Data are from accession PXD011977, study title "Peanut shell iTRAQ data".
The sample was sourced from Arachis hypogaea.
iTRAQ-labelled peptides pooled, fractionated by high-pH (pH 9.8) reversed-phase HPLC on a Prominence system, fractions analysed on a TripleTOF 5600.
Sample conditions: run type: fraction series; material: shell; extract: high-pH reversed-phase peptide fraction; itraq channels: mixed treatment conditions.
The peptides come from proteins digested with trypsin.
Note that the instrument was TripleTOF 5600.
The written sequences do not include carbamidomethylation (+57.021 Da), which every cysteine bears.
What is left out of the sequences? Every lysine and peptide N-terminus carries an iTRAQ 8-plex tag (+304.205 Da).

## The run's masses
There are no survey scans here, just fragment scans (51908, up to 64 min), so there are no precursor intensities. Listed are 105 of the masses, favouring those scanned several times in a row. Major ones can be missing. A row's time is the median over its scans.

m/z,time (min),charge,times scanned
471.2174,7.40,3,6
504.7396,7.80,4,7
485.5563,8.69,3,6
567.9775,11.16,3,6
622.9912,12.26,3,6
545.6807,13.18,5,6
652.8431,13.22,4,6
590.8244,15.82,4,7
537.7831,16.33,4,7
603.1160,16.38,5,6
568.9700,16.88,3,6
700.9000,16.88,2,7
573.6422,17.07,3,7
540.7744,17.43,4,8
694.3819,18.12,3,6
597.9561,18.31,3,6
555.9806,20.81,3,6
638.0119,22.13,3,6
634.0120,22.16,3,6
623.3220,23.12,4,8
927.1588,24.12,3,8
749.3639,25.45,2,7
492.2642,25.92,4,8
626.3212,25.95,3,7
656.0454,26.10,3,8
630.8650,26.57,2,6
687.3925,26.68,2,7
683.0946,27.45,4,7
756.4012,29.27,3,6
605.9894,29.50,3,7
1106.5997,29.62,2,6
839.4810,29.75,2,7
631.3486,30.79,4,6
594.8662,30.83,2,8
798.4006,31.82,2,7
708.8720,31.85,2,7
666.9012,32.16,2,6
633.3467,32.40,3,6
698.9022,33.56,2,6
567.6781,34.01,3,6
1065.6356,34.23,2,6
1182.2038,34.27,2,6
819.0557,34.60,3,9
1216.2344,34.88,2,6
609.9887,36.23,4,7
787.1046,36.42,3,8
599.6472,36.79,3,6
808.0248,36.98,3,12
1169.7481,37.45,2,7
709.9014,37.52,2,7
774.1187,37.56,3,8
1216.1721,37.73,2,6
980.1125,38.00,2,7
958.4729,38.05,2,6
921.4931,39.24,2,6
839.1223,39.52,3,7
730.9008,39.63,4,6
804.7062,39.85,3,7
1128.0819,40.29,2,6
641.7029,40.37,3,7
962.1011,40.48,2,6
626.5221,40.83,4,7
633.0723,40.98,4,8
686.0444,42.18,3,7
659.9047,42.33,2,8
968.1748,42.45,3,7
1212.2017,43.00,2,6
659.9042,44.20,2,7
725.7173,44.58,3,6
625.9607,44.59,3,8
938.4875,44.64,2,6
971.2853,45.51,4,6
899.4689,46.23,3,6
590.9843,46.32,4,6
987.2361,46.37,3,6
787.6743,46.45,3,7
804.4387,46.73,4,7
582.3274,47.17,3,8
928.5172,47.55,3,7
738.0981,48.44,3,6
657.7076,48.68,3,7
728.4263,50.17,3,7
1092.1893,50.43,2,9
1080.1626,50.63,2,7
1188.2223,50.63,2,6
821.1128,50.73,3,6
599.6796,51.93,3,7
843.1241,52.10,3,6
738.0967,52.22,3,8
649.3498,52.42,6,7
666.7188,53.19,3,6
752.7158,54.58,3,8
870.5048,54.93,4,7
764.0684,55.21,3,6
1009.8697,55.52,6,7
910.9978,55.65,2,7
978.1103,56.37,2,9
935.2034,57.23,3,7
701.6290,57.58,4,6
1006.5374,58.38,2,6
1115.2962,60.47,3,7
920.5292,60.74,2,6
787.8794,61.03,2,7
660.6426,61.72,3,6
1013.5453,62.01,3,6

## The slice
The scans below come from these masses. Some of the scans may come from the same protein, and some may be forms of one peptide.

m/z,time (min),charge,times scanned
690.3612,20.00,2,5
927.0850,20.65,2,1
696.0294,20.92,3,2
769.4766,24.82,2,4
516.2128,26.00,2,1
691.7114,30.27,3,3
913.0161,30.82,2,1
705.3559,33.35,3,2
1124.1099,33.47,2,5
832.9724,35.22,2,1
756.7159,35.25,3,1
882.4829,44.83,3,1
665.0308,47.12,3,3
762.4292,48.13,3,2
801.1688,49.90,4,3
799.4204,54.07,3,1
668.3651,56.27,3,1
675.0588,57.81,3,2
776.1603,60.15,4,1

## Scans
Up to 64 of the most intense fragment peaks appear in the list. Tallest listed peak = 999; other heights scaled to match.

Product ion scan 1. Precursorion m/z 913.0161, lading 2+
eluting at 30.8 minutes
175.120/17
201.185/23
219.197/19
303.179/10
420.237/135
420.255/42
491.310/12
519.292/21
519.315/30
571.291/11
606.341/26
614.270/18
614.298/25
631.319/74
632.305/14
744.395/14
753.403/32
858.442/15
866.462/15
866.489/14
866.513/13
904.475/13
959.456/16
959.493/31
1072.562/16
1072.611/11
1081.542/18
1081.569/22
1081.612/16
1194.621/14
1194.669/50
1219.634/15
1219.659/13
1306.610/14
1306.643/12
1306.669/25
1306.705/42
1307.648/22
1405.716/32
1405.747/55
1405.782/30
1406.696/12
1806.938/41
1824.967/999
Annotated peaks: {"y1": 175.120, "y2": 303.179, "y6": 631.319, "y7": 744.395, "y8": 858.442, "y9": 959.493, "y10": 1072.562, "y11": 1219.634, "y12": 1306.669, "y13": 1405.747, "b1": 420.237, "b2": 519.315, "b3": 606.341, "b4": 753.403, "b5": 866.489, "b7": 1081.569, "b8": 1194.669, "y6-NH3": 614.298, "a2": 491.310, "p-NH3++": 904.475, "p": 1824.967}
Peptide: DVSFLTNLPGSSQR (99%)
Protein: NAD-dependent epimerase/dehydratase domain-containing protein (Ahy_B08g089769, A0A444XYR4)

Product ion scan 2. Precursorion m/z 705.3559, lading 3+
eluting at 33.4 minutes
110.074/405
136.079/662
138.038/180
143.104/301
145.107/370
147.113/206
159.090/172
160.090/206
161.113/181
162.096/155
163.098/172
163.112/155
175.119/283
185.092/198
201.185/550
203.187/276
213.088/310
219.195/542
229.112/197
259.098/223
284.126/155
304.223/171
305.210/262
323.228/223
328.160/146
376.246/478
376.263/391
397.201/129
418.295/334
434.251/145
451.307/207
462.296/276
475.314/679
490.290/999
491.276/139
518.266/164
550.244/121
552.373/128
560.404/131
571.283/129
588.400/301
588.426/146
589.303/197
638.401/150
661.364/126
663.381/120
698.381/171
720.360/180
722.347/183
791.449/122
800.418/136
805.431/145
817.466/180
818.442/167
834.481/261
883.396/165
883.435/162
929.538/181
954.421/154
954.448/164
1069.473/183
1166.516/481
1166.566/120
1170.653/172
Annotated peaks: {"y1": 175.119, "y4": 518.266, "y5": 589.303, "y6": 720.360, "y7": 883.396, "y8": 954.448, "y9": 1069.473, "y10": 1166.516, "b1": 376.246, "b2": 490.290, "b5-H2O": 817.466, "b5-NH3": 818.442, "a2": 462.296, "whole tag": 305.210}
Peptide: ANPFTLPDAYMASQQR (99%)
Protein: TBCC domain-containing protein 1 (Ahy_A06g026663, A0A445CL94)

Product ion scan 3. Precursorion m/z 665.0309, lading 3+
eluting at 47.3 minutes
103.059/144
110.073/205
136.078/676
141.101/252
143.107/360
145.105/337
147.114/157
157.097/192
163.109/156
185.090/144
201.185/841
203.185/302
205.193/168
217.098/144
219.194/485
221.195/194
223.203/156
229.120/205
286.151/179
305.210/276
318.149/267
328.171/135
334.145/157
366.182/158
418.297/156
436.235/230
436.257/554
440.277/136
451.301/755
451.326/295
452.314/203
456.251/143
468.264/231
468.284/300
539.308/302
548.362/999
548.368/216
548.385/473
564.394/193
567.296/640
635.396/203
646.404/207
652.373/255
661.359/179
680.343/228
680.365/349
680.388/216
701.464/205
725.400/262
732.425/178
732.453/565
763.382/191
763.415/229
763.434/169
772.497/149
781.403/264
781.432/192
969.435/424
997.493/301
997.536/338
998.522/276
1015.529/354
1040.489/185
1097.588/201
Annotated peaks: {"y1": 451.326, "y2": 548.368, "y3": 635.396, "y4": 732.453, "b1": 436.257, "b2": 567.296, "b3": 680.388, "b4": 781.432, "b6": 1015.529, "b4-H2O": 763.415, "a2": 539.308, "a3": 652.373}
Peptide: MMLTFSVFPSPK (99%)
Protein: Tubulin beta chain (Ahy_B06g079820, A0A444YG88)

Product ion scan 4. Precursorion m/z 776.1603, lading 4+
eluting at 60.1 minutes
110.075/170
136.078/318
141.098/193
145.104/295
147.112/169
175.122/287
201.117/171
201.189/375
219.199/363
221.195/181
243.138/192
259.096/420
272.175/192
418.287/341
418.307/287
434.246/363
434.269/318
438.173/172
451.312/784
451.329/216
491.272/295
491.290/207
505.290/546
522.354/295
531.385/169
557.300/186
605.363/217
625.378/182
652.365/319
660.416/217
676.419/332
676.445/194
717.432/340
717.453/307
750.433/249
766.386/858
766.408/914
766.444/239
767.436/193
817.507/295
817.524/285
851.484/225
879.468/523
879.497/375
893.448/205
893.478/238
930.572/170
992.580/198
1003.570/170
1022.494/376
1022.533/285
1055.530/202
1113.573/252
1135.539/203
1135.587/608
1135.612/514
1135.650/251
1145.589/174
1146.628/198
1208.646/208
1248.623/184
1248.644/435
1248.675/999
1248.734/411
Annotated peaks: {"y1": 451.312, "y2": 522.354, "y4": 676.419, "y8": 1113.573, "y8++": 557.300, "y16++": 1055.530, "b2": 505.290, "b3": 652.365, "b4": 766.408, "b5": 879.497, "b6": 992.580, "b8": 1208.646, "internal-HGEN": 438.173, "immonium Y": 136.078}
Peptide: EAFNILESFYEELVHGENPGAK (90%)
Protein: THUMP domain-containing protein (Ahy_A05g024750, A0A445D7C4)

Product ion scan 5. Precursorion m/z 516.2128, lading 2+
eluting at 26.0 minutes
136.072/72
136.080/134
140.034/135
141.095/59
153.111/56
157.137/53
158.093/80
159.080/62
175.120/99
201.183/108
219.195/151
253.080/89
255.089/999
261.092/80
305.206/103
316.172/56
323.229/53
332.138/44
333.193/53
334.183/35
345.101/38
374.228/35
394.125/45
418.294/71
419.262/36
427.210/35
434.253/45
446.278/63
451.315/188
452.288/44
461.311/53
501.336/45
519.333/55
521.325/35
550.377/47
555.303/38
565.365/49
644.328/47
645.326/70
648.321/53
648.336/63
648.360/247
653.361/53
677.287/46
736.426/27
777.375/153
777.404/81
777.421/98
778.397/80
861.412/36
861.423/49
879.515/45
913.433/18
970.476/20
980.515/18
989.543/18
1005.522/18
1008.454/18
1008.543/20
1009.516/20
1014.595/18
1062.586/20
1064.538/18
Annotated peaks: nothing assigned
Peptide: no peptide assigned

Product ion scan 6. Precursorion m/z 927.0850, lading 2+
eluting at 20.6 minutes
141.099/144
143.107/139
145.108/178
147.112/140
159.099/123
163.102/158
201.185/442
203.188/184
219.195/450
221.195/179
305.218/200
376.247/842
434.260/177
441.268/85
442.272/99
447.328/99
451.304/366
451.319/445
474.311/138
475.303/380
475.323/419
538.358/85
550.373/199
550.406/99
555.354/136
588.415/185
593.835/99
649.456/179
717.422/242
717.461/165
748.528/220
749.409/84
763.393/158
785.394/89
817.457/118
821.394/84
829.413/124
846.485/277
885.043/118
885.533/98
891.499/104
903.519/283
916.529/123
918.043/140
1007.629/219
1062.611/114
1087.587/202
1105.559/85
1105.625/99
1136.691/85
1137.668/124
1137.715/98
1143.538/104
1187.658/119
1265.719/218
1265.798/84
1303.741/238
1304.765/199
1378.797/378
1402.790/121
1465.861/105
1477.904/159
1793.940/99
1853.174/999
Annotated peaks: {"y1": 451.319, "y3": 649.456, "y4": 748.528, "y7": 1007.629, "y8": 1136.691, "y9": 1265.719, "y10": 1378.797, "y11": 1477.904, "b1": 376.247, "b2": 475.323, "b5": 846.485, "b6": 903.519, "b8": 1105.625, "b10": 1303.741, "b11": 1402.790, "b8-H2O": 1087.587, "a2": 447.328, "p-H2O++": 918.043}
Peptide: AVLEEGTTVVVK (99%)
Protein: Protein kinase domain-containing protein (Ahy_A01g000383, A0A445EKE5)

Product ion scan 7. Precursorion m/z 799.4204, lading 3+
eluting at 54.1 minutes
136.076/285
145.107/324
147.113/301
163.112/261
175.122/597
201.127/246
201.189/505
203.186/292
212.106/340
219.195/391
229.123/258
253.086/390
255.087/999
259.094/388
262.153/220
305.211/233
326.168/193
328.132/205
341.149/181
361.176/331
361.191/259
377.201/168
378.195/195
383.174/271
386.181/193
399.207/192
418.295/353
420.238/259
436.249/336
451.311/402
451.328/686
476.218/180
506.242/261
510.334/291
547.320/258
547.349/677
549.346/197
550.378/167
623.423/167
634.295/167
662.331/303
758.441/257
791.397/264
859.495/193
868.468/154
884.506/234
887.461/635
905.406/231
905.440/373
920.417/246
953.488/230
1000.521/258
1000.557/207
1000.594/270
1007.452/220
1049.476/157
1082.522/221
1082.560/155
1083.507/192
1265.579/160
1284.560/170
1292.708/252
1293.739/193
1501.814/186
Annotated peaks: {"y1": 175.122, "y3": 377.201, "y4": 506.242, "y6": 662.331, "y8": 920.417, "y9": 1007.452, "b1": 418.295, "b2": 547.349, "b4": 758.441, "b5": 887.461, "b6": 1000.557, "y11-H2O": 1265.579, "internal-EPN": 341.149}
Peptide: IEPNELLEFSEEGVEAMR (99%)
Protein: Fe2OG dioxygenase domain-containing protein (Ahy_B05g076754, A0A444Z3W2)

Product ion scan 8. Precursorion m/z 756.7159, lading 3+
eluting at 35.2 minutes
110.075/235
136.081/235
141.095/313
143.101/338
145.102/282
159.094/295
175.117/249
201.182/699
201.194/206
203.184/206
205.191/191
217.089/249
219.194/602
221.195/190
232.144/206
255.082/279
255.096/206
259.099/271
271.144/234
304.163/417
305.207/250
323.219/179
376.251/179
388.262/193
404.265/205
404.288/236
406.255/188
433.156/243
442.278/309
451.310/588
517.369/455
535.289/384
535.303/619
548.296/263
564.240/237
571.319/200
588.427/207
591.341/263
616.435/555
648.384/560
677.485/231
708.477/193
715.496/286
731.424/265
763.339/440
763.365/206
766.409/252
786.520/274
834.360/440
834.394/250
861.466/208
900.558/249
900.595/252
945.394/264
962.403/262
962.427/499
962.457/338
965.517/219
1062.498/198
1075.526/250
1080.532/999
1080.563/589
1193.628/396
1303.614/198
Annotated peaks: {"y1": 175.117, "y2": 304.163, "y4": 564.240, "y6": 763.339, "y7": 834.394, "y8": 962.427, "y9": 1075.526, "y11": 1303.614, "b1": 406.255, "b2": 535.303, "b3": 648.384, "b6": 965.517, "b7": 1080.532, "b8": 1193.628, "y8-NH3": 945.394, "b4-H2O": 731.424, "internal-TTDD": 433.156}
Peptide: TEITTDDLLQAAQMEER (99%)
Protein: AAA+ ATPase domain-containing protein (Ahy_A03g012143, A0A445DSM1)

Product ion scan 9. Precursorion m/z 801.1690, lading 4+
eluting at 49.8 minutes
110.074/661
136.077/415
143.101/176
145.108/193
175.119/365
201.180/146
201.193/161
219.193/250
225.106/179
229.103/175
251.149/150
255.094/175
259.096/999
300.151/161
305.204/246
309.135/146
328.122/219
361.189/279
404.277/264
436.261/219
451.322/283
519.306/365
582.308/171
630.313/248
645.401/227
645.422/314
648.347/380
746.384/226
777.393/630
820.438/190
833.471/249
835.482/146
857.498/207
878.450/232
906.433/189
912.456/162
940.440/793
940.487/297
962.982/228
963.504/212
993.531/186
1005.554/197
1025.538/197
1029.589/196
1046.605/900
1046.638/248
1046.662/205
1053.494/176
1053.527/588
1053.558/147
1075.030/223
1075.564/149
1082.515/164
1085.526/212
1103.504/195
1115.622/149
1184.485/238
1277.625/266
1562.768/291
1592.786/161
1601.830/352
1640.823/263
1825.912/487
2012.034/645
Annotated peaks: nothing assigned
Peptide: no peptide assigned
Seems to contain ions of: VDEEYIHSVADFMVTNGRPLFTTVR [z=4] - y1 175.119, b2 519.306, b3 648.347, b4 777.393, y9 1046.605, b8 1277.625, b11 1562.768

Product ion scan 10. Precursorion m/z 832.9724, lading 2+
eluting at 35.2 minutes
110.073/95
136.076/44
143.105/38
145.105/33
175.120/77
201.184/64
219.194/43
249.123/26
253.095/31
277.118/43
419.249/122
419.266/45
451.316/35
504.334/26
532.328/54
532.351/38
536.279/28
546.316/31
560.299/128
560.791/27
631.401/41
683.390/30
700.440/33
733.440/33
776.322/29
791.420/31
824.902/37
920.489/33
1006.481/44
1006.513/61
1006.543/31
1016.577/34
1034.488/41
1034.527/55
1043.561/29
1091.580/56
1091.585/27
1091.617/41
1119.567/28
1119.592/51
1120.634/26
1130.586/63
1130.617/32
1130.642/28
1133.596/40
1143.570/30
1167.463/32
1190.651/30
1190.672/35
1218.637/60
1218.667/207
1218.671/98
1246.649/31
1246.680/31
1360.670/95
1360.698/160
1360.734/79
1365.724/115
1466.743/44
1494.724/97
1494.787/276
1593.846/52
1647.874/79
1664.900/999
Annotated peaks: {"y1": 175.120, "y4": 536.279, "y7": 791.420, "y8": 920.489, "y9": 1034.527, "y10": 1133.596, "y11": 1246.680, "b1": 419.249, "b2": 532.351, "b3": 631.401, "b7": 1016.577}
Peptide: NLVNEAAIMMVR (90%)
Protein: AAA+ ATPase domain-containing protein (Ahy_A07g036644, A0A445CGP0)

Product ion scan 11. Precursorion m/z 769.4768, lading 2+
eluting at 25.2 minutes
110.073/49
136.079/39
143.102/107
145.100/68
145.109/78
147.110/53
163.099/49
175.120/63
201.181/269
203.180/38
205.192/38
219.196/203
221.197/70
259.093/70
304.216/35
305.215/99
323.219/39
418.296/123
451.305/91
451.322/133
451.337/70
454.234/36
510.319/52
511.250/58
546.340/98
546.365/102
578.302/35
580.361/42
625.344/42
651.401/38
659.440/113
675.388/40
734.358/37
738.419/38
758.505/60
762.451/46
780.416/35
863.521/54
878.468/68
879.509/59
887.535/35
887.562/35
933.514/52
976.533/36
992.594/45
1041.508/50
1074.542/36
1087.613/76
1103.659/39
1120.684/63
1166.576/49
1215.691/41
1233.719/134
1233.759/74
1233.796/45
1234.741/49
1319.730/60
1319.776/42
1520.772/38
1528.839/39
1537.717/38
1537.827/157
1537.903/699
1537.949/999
Annotated peaks: {"y1": 451.322, "y2": 580.361, "y3": 651.401, "y5": 879.509, "y6": 992.594, "b1": 418.296, "b2": 546.365, "b3": 659.440, "b4": 758.505, "b5": 887.562, "b7": 1087.613, "p": 1537.949, "whole tag": 305.215}
Peptide: LQLVEAEK (90%)
Protein: V-type proton ATPase subunit E (Ahy_B09g095480, A0A444XE77)

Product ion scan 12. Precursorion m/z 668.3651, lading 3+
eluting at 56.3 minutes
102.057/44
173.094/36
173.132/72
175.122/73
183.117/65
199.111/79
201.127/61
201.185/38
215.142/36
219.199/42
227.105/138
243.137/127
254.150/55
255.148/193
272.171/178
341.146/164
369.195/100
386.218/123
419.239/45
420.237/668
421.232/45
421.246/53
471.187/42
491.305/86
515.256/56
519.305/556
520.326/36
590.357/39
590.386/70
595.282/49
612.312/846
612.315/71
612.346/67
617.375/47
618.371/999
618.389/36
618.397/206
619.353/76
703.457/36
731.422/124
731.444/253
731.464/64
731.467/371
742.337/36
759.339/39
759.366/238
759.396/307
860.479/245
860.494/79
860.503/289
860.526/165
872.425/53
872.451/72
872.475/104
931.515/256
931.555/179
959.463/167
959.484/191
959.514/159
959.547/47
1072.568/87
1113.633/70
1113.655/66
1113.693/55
Annotated peaks: {"y1": 175.122, "y2": 272.171, "y3": 386.218, "y4": 515.256, "y5": 612.312, "y6": 759.366, "y7": 872.451, "y8": 959.484, "y9": 1072.568, "b1": 420.237, "b2": 519.305, "b3": 618.371, "b4": 731.464, "b5": 860.503, "b6": 931.555, "y2-NH3": 255.148, "y3-NH3": 369.195, "y5-NH3": 595.282, "b8-H2O": 1113.655, "a2": 491.305, "a3": 590.386, "internal-PEN": 341.146}
Peptide: DVVLEALSLFPENPR (99%)
Protein: Acyl-activating enzyme 5, peroxisomal (Ahy_A07g032342, A0A445C6T5)

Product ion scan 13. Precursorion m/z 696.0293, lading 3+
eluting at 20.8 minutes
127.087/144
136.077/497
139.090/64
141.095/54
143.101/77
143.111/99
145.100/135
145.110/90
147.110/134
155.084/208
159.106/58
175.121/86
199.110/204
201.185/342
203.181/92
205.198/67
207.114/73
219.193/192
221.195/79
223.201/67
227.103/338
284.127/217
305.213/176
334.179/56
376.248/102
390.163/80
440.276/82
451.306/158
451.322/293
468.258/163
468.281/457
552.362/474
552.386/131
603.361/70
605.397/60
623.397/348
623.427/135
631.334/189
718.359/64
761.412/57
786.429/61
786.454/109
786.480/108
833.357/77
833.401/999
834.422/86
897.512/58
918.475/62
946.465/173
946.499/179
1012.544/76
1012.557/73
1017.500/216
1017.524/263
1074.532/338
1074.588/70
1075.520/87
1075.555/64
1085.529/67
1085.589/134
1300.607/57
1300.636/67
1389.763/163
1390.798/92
Annotated peaks: {"y1": 451.322, "y2": 552.362, "y3": 623.397, "y4": 786.454, "y6": 1012.557, "b1": 468.281, "b2": 631.334, "b3": 718.359, "b4": 833.401, "b5": 946.499, "b6": 1017.524, "b7": 1074.532, "b9": 1300.636, "y3-H2O": 605.397, "y5-H2O": 897.512, "a1": 440.276, "internal-PE": 227.103, "internal-PEY": 390.163, "immonium Y": 136.077, "whole tag": 305.213}
Peptide: YYSDLAGPEYATK (99%)
Protein: Mitochondrial phosphate carrier protein (Ahy_B06g084556, A0A444YS77)

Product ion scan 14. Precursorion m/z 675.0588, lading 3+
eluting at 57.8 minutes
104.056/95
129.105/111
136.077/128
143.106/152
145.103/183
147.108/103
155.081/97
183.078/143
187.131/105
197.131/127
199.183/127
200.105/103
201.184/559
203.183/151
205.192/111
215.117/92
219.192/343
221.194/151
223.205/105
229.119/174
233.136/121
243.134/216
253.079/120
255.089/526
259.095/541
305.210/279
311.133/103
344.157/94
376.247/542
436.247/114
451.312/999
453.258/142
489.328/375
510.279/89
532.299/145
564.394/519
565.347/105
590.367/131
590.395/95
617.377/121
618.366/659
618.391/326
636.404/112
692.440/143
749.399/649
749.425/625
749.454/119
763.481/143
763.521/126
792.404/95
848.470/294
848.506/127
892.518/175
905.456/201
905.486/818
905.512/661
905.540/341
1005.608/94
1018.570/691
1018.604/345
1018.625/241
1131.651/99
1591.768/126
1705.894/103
Annotated peaks: {"y1": 451.312, "y2": 564.394, "y3": 692.440, "y4": 763.481, "y5": 892.518, "y6": 1005.608, "b1": 376.247, "b2": 489.328, "b3": 618.366, "b4": 749.425, "b5": 848.470, "b6": 905.512, "b7": 1018.604, "b8": 1131.651, "a3": 590.367, "whole tag": 305.210}
Peptide: ALEMVGLLEAQLK (99%)
Protein: Structural maintenance of chromosomes protein (Ahy_A10g047678, A0A445B334)

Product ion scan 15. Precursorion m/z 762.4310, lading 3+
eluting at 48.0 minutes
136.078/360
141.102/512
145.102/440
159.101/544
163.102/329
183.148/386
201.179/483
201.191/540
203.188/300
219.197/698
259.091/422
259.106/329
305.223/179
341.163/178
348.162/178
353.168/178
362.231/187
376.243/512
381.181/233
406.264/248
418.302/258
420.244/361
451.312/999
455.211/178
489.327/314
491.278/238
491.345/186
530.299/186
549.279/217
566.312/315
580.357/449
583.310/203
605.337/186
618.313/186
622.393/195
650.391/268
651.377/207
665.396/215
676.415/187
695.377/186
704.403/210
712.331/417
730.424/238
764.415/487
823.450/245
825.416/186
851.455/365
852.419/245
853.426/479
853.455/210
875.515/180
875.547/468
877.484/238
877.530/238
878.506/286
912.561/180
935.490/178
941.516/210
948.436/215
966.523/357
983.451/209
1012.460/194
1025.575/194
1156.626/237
Annotated peaks: {"y1": 451.312, "y2": 580.357, "b1": 420.244, "b2": 549.279, "b3": 712.331, "b11++": 853.455, "immonium Y": 136.078}
Peptide: DEYRVPGLWWVEK (55%)
Protein: Phospholipase A1 (Ahy_B03g066632, A0A445A4R0), if the peptide is right

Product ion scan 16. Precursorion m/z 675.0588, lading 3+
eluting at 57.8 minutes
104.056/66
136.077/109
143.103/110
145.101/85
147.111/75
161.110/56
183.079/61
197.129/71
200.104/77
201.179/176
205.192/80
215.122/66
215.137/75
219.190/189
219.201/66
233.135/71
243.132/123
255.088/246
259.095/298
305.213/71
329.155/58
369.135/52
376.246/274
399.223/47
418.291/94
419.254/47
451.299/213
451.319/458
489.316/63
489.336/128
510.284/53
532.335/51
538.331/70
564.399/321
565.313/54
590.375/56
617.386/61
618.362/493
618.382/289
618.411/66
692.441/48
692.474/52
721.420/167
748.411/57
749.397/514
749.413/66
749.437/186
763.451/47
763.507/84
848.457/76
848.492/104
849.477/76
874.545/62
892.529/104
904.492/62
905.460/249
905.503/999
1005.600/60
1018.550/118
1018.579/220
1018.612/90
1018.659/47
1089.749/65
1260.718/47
The same precursor as scan 14 and at about the same time. The peaks in common include scan 14's b1, b2, b4, b6, y1, y2 and y5.
Annotated peaks: {"y1": 451.319, "y2": 564.399, "y3": 692.474, "y4": 763.507, "y5": 892.529, "b1": 376.246, "b2": 489.336, "b3": 618.382, "b4": 749.413, "b5": 848.492, "b6": 905.503, "b7": 1018.579, "b9": 1260.718, "y5-H2O": 874.545, "a3": 590.375, "a4": 721.420, "whole tag": 305.213}
Peptide: ALEMVGLLEAQLK (99%)
Protein: Structural maintenance of chromosomes protein (Ahy_A10g047678, A0A445B334)

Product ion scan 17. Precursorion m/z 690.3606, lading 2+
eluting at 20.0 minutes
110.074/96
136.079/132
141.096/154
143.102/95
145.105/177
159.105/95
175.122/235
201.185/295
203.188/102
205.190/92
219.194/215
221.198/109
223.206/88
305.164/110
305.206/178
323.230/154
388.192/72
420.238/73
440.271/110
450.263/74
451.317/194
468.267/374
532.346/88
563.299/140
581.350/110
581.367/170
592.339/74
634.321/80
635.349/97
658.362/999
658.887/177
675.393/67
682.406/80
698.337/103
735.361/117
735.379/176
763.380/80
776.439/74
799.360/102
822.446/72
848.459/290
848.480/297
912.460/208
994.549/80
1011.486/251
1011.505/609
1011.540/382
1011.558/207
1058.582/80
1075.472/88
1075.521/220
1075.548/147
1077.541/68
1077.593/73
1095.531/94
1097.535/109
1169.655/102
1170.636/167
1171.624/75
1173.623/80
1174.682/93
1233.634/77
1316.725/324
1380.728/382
Annotated peaks: {"y1": 175.122, "y6": 698.337, "y8": 912.460, "b1": 468.267, "b2": 581.367, "b3": 682.406, "y2-NH3": 305.164, "y5-CH4SO": 563.299, "y7-CH4SO": 735.379, "immonium Y": 136.079}
Peptide: YLTASAM[Oxidation]FR (90%)
Protein: Tubulin beta chain (Ahy_B06g079820, A0A444YG88)

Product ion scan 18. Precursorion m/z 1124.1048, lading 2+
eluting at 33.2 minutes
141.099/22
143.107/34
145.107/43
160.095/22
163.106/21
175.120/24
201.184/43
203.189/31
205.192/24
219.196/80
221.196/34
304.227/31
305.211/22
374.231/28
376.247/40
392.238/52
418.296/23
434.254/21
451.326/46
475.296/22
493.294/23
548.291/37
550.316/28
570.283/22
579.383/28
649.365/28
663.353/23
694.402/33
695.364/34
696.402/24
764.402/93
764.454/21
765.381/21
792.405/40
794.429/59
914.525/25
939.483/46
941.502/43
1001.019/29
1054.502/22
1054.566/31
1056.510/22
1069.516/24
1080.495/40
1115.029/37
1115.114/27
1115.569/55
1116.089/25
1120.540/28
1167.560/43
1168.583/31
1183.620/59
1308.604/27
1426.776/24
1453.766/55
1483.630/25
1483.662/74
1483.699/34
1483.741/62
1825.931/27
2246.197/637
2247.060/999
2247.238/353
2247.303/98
Annotated peaks: {"y1": 451.326, "y9": 1453.766, "b1": 434.254, "b2": 548.291, "b3": 695.364, "b4": 794.429, "b5": 941.502, "b6": 1054.566, "b7": 1183.620, "p-H2O++": 1115.114, "p-NH3++": 1115.569, "whole tag": 305.211}
Peptide: ENFVFLEQDQLEK (90%)
Protein: Uncharacterized protein (Ahy_A05g022364, A0A445D0E9)

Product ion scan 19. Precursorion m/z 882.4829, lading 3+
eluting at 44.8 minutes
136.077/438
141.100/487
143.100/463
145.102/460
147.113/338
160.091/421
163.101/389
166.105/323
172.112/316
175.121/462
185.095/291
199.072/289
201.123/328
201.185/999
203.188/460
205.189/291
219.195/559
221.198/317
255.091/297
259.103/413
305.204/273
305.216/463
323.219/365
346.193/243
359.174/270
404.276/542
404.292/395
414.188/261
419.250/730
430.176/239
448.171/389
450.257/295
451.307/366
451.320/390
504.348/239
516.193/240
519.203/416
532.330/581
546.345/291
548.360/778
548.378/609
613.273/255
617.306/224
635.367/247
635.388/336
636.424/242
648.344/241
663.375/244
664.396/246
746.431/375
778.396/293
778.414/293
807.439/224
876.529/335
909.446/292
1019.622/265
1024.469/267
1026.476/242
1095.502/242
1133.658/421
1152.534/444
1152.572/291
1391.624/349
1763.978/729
Annotated peaks: {"y1": 451.320, "y2": 548.378, "y5": 876.529, "b1": 419.250, "b2": 532.330, "b3": 663.375, "b4": 778.414, "b5": 909.446, "b6": 1024.469, "b7": 1095.502, "b8": 1152.534, "y4-NH3": 746.431, "a2": 504.348, "a3": 635.388}
Peptide: NIMDMN[Deamidated]AGLGSFAAAIQSPK (80%)
Protein: Methyltransferase (Ahy_B03g065093, A0A445A0Q6), if the peptide is right

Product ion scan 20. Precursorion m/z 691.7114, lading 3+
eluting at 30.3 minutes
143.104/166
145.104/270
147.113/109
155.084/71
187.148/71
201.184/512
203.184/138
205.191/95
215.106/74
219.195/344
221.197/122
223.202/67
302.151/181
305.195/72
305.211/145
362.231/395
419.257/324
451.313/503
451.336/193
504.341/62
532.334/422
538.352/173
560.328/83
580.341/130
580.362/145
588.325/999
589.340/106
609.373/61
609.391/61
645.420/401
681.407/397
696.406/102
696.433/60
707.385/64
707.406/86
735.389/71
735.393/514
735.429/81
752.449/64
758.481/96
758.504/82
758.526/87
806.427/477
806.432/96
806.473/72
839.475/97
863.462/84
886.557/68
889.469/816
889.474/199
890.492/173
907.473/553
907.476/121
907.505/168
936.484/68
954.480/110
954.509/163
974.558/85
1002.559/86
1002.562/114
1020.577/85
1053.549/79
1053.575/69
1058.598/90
Annotated peaks: {"y1": 451.313, "y2": 580.362, "y3": 681.407, "y4": 752.449, "y5": 839.475, "y6": 954.509, "y7": 1053.575, "b1": 362.231, "b3": 588.325, "b4": 735.393, "b5": 806.432, "b6": 907.476, "b7": 1020.577, "y4-NH3": 735.429, "y6-H2O": 936.484, "b6-H2O": 889.474, "b7-H2O": 1002.559, "a3": 560.328, "a4": 707.406, "whole tag": 305.211}
Peptide: GPEFATIVN[Deamidated]SATEK (98%)
Protein: Triosephosphate isomerase (Ahy_B06g082725, A0A444YP41)

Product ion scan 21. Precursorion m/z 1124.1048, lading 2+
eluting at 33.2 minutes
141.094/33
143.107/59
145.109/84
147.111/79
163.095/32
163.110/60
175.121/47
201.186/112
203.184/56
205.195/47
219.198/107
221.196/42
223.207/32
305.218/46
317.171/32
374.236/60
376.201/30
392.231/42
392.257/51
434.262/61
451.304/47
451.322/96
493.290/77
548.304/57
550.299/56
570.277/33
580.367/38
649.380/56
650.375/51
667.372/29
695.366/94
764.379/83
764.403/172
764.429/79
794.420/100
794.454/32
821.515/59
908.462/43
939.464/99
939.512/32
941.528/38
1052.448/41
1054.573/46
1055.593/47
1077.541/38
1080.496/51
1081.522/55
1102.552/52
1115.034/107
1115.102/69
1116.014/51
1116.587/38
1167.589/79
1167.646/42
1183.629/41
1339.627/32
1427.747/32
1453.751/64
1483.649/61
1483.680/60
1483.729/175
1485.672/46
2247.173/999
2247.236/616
Same precursor as scan 18 and at about the same time. The peaks in common include that scan's b1, b2, b3, b4, b6, b7 and y1.
Annotated peaks: {"y1": 451.322, "y2": 580.367, "y4": 821.515, "b1": 434.262, "b2": 548.304, "b3": 695.366, "b4": 794.420, "b5": 941.528, "b6": 1054.573, "b7": 1183.629, "a3": 667.372, "p-H2O++": 1115.102, "p": 2247.236}
Peptide: ENFVFLEQDQLEK (90%)
Protein: Uncharacterized protein (Ahy_A05g022364, A0A445D0E9)

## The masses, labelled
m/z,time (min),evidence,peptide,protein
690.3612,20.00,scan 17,YLTASAM[Oxidation]FR,Tubulin beta chain (A0A444YG88)
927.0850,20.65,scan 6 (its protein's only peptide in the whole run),AVLEEGTTVVVK,Protein kinase domain-containing protein (A0A445EKE5) (rests on one peptide)
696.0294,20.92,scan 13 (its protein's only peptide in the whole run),YYSDLAGPEYATK,Mitochondrial phosphate carrier protein (A0A444YS77) (rests on one peptide)
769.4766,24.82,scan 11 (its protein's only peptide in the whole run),LQLVEAEK,V-type proton ATPase subunit E (A0A444XE77) (rests on one peptide)
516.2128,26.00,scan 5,unassigned,-
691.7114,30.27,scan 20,GPEFATIVN[Deamidated]SATEK,Triosephosphate isomerase (A0A444YP41)
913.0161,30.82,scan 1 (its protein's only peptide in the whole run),DVSFLTNLPGSSQR,NAD-dependent epimerase/dehydratase domain-containing protein (A0A444XYR4) (rests on one peptide)
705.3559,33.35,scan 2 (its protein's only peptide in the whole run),ANPFTLPDAYMASQQR,TBCC domain-containing protein 1 (A0A445CL94) (rests on one peptide)
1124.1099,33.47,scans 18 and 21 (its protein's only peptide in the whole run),ENFVFLEQDQLEK,Uncharacterized protein (A0A445D0E9) (rests on one peptide)
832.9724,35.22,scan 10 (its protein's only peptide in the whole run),NLVNEAAIMMVR,AAA+ ATPase domain-containing protein (A0A445CGP0) (rests on one peptide)
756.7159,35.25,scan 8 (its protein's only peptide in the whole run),TEITTDDLLQAAQMEER,AAA+ ATPase domain-containing protein (A0A445DSM1) (rests on one peptide)
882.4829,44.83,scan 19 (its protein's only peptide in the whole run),NIMDMN[Deamidated]AGLGSFAAAIQSPK (uncertain),"Methyltransferase (A0A445A0Q6), if the peptide is right (rests on one peptide)"
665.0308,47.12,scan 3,MMLTFSVFPSPK,Tubulin beta chain (A0A444YG88)
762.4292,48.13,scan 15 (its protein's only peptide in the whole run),DEYRVPGLWWVEK (uncertain),"Phospholipase A1 (A0A445A4R0), if the peptide is right (rests on one peptide)"
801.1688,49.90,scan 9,unassigned,-
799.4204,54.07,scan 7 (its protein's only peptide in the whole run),IEPNELLEFSEEGVEAMR,Fe2OG dioxygenase domain-containing protein (A0A444Z3W2) (rests on one peptide)
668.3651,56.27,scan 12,DVVLEALSLFPENPR,"Acyl-activating enzyme 5, peroxisomal (A0A445C6T5)"
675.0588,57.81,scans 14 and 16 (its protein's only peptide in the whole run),ALEMVGLLEAQLK,Structural maintenance of chromosomes protein (A0A445B334) (rests on one peptide)
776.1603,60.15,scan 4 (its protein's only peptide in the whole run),EAFNILESFYEELVHGENPGAK,THUMP domain-containing protein (A0A445D7C4) (rests on one peptide)

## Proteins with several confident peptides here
- Scans 3 and 17: 2 peptides of Tubulin beta chain (Ahy_B06g079820, A0A444YG88). These scans cover residues 171-182 and 318-326 of its 457 residues.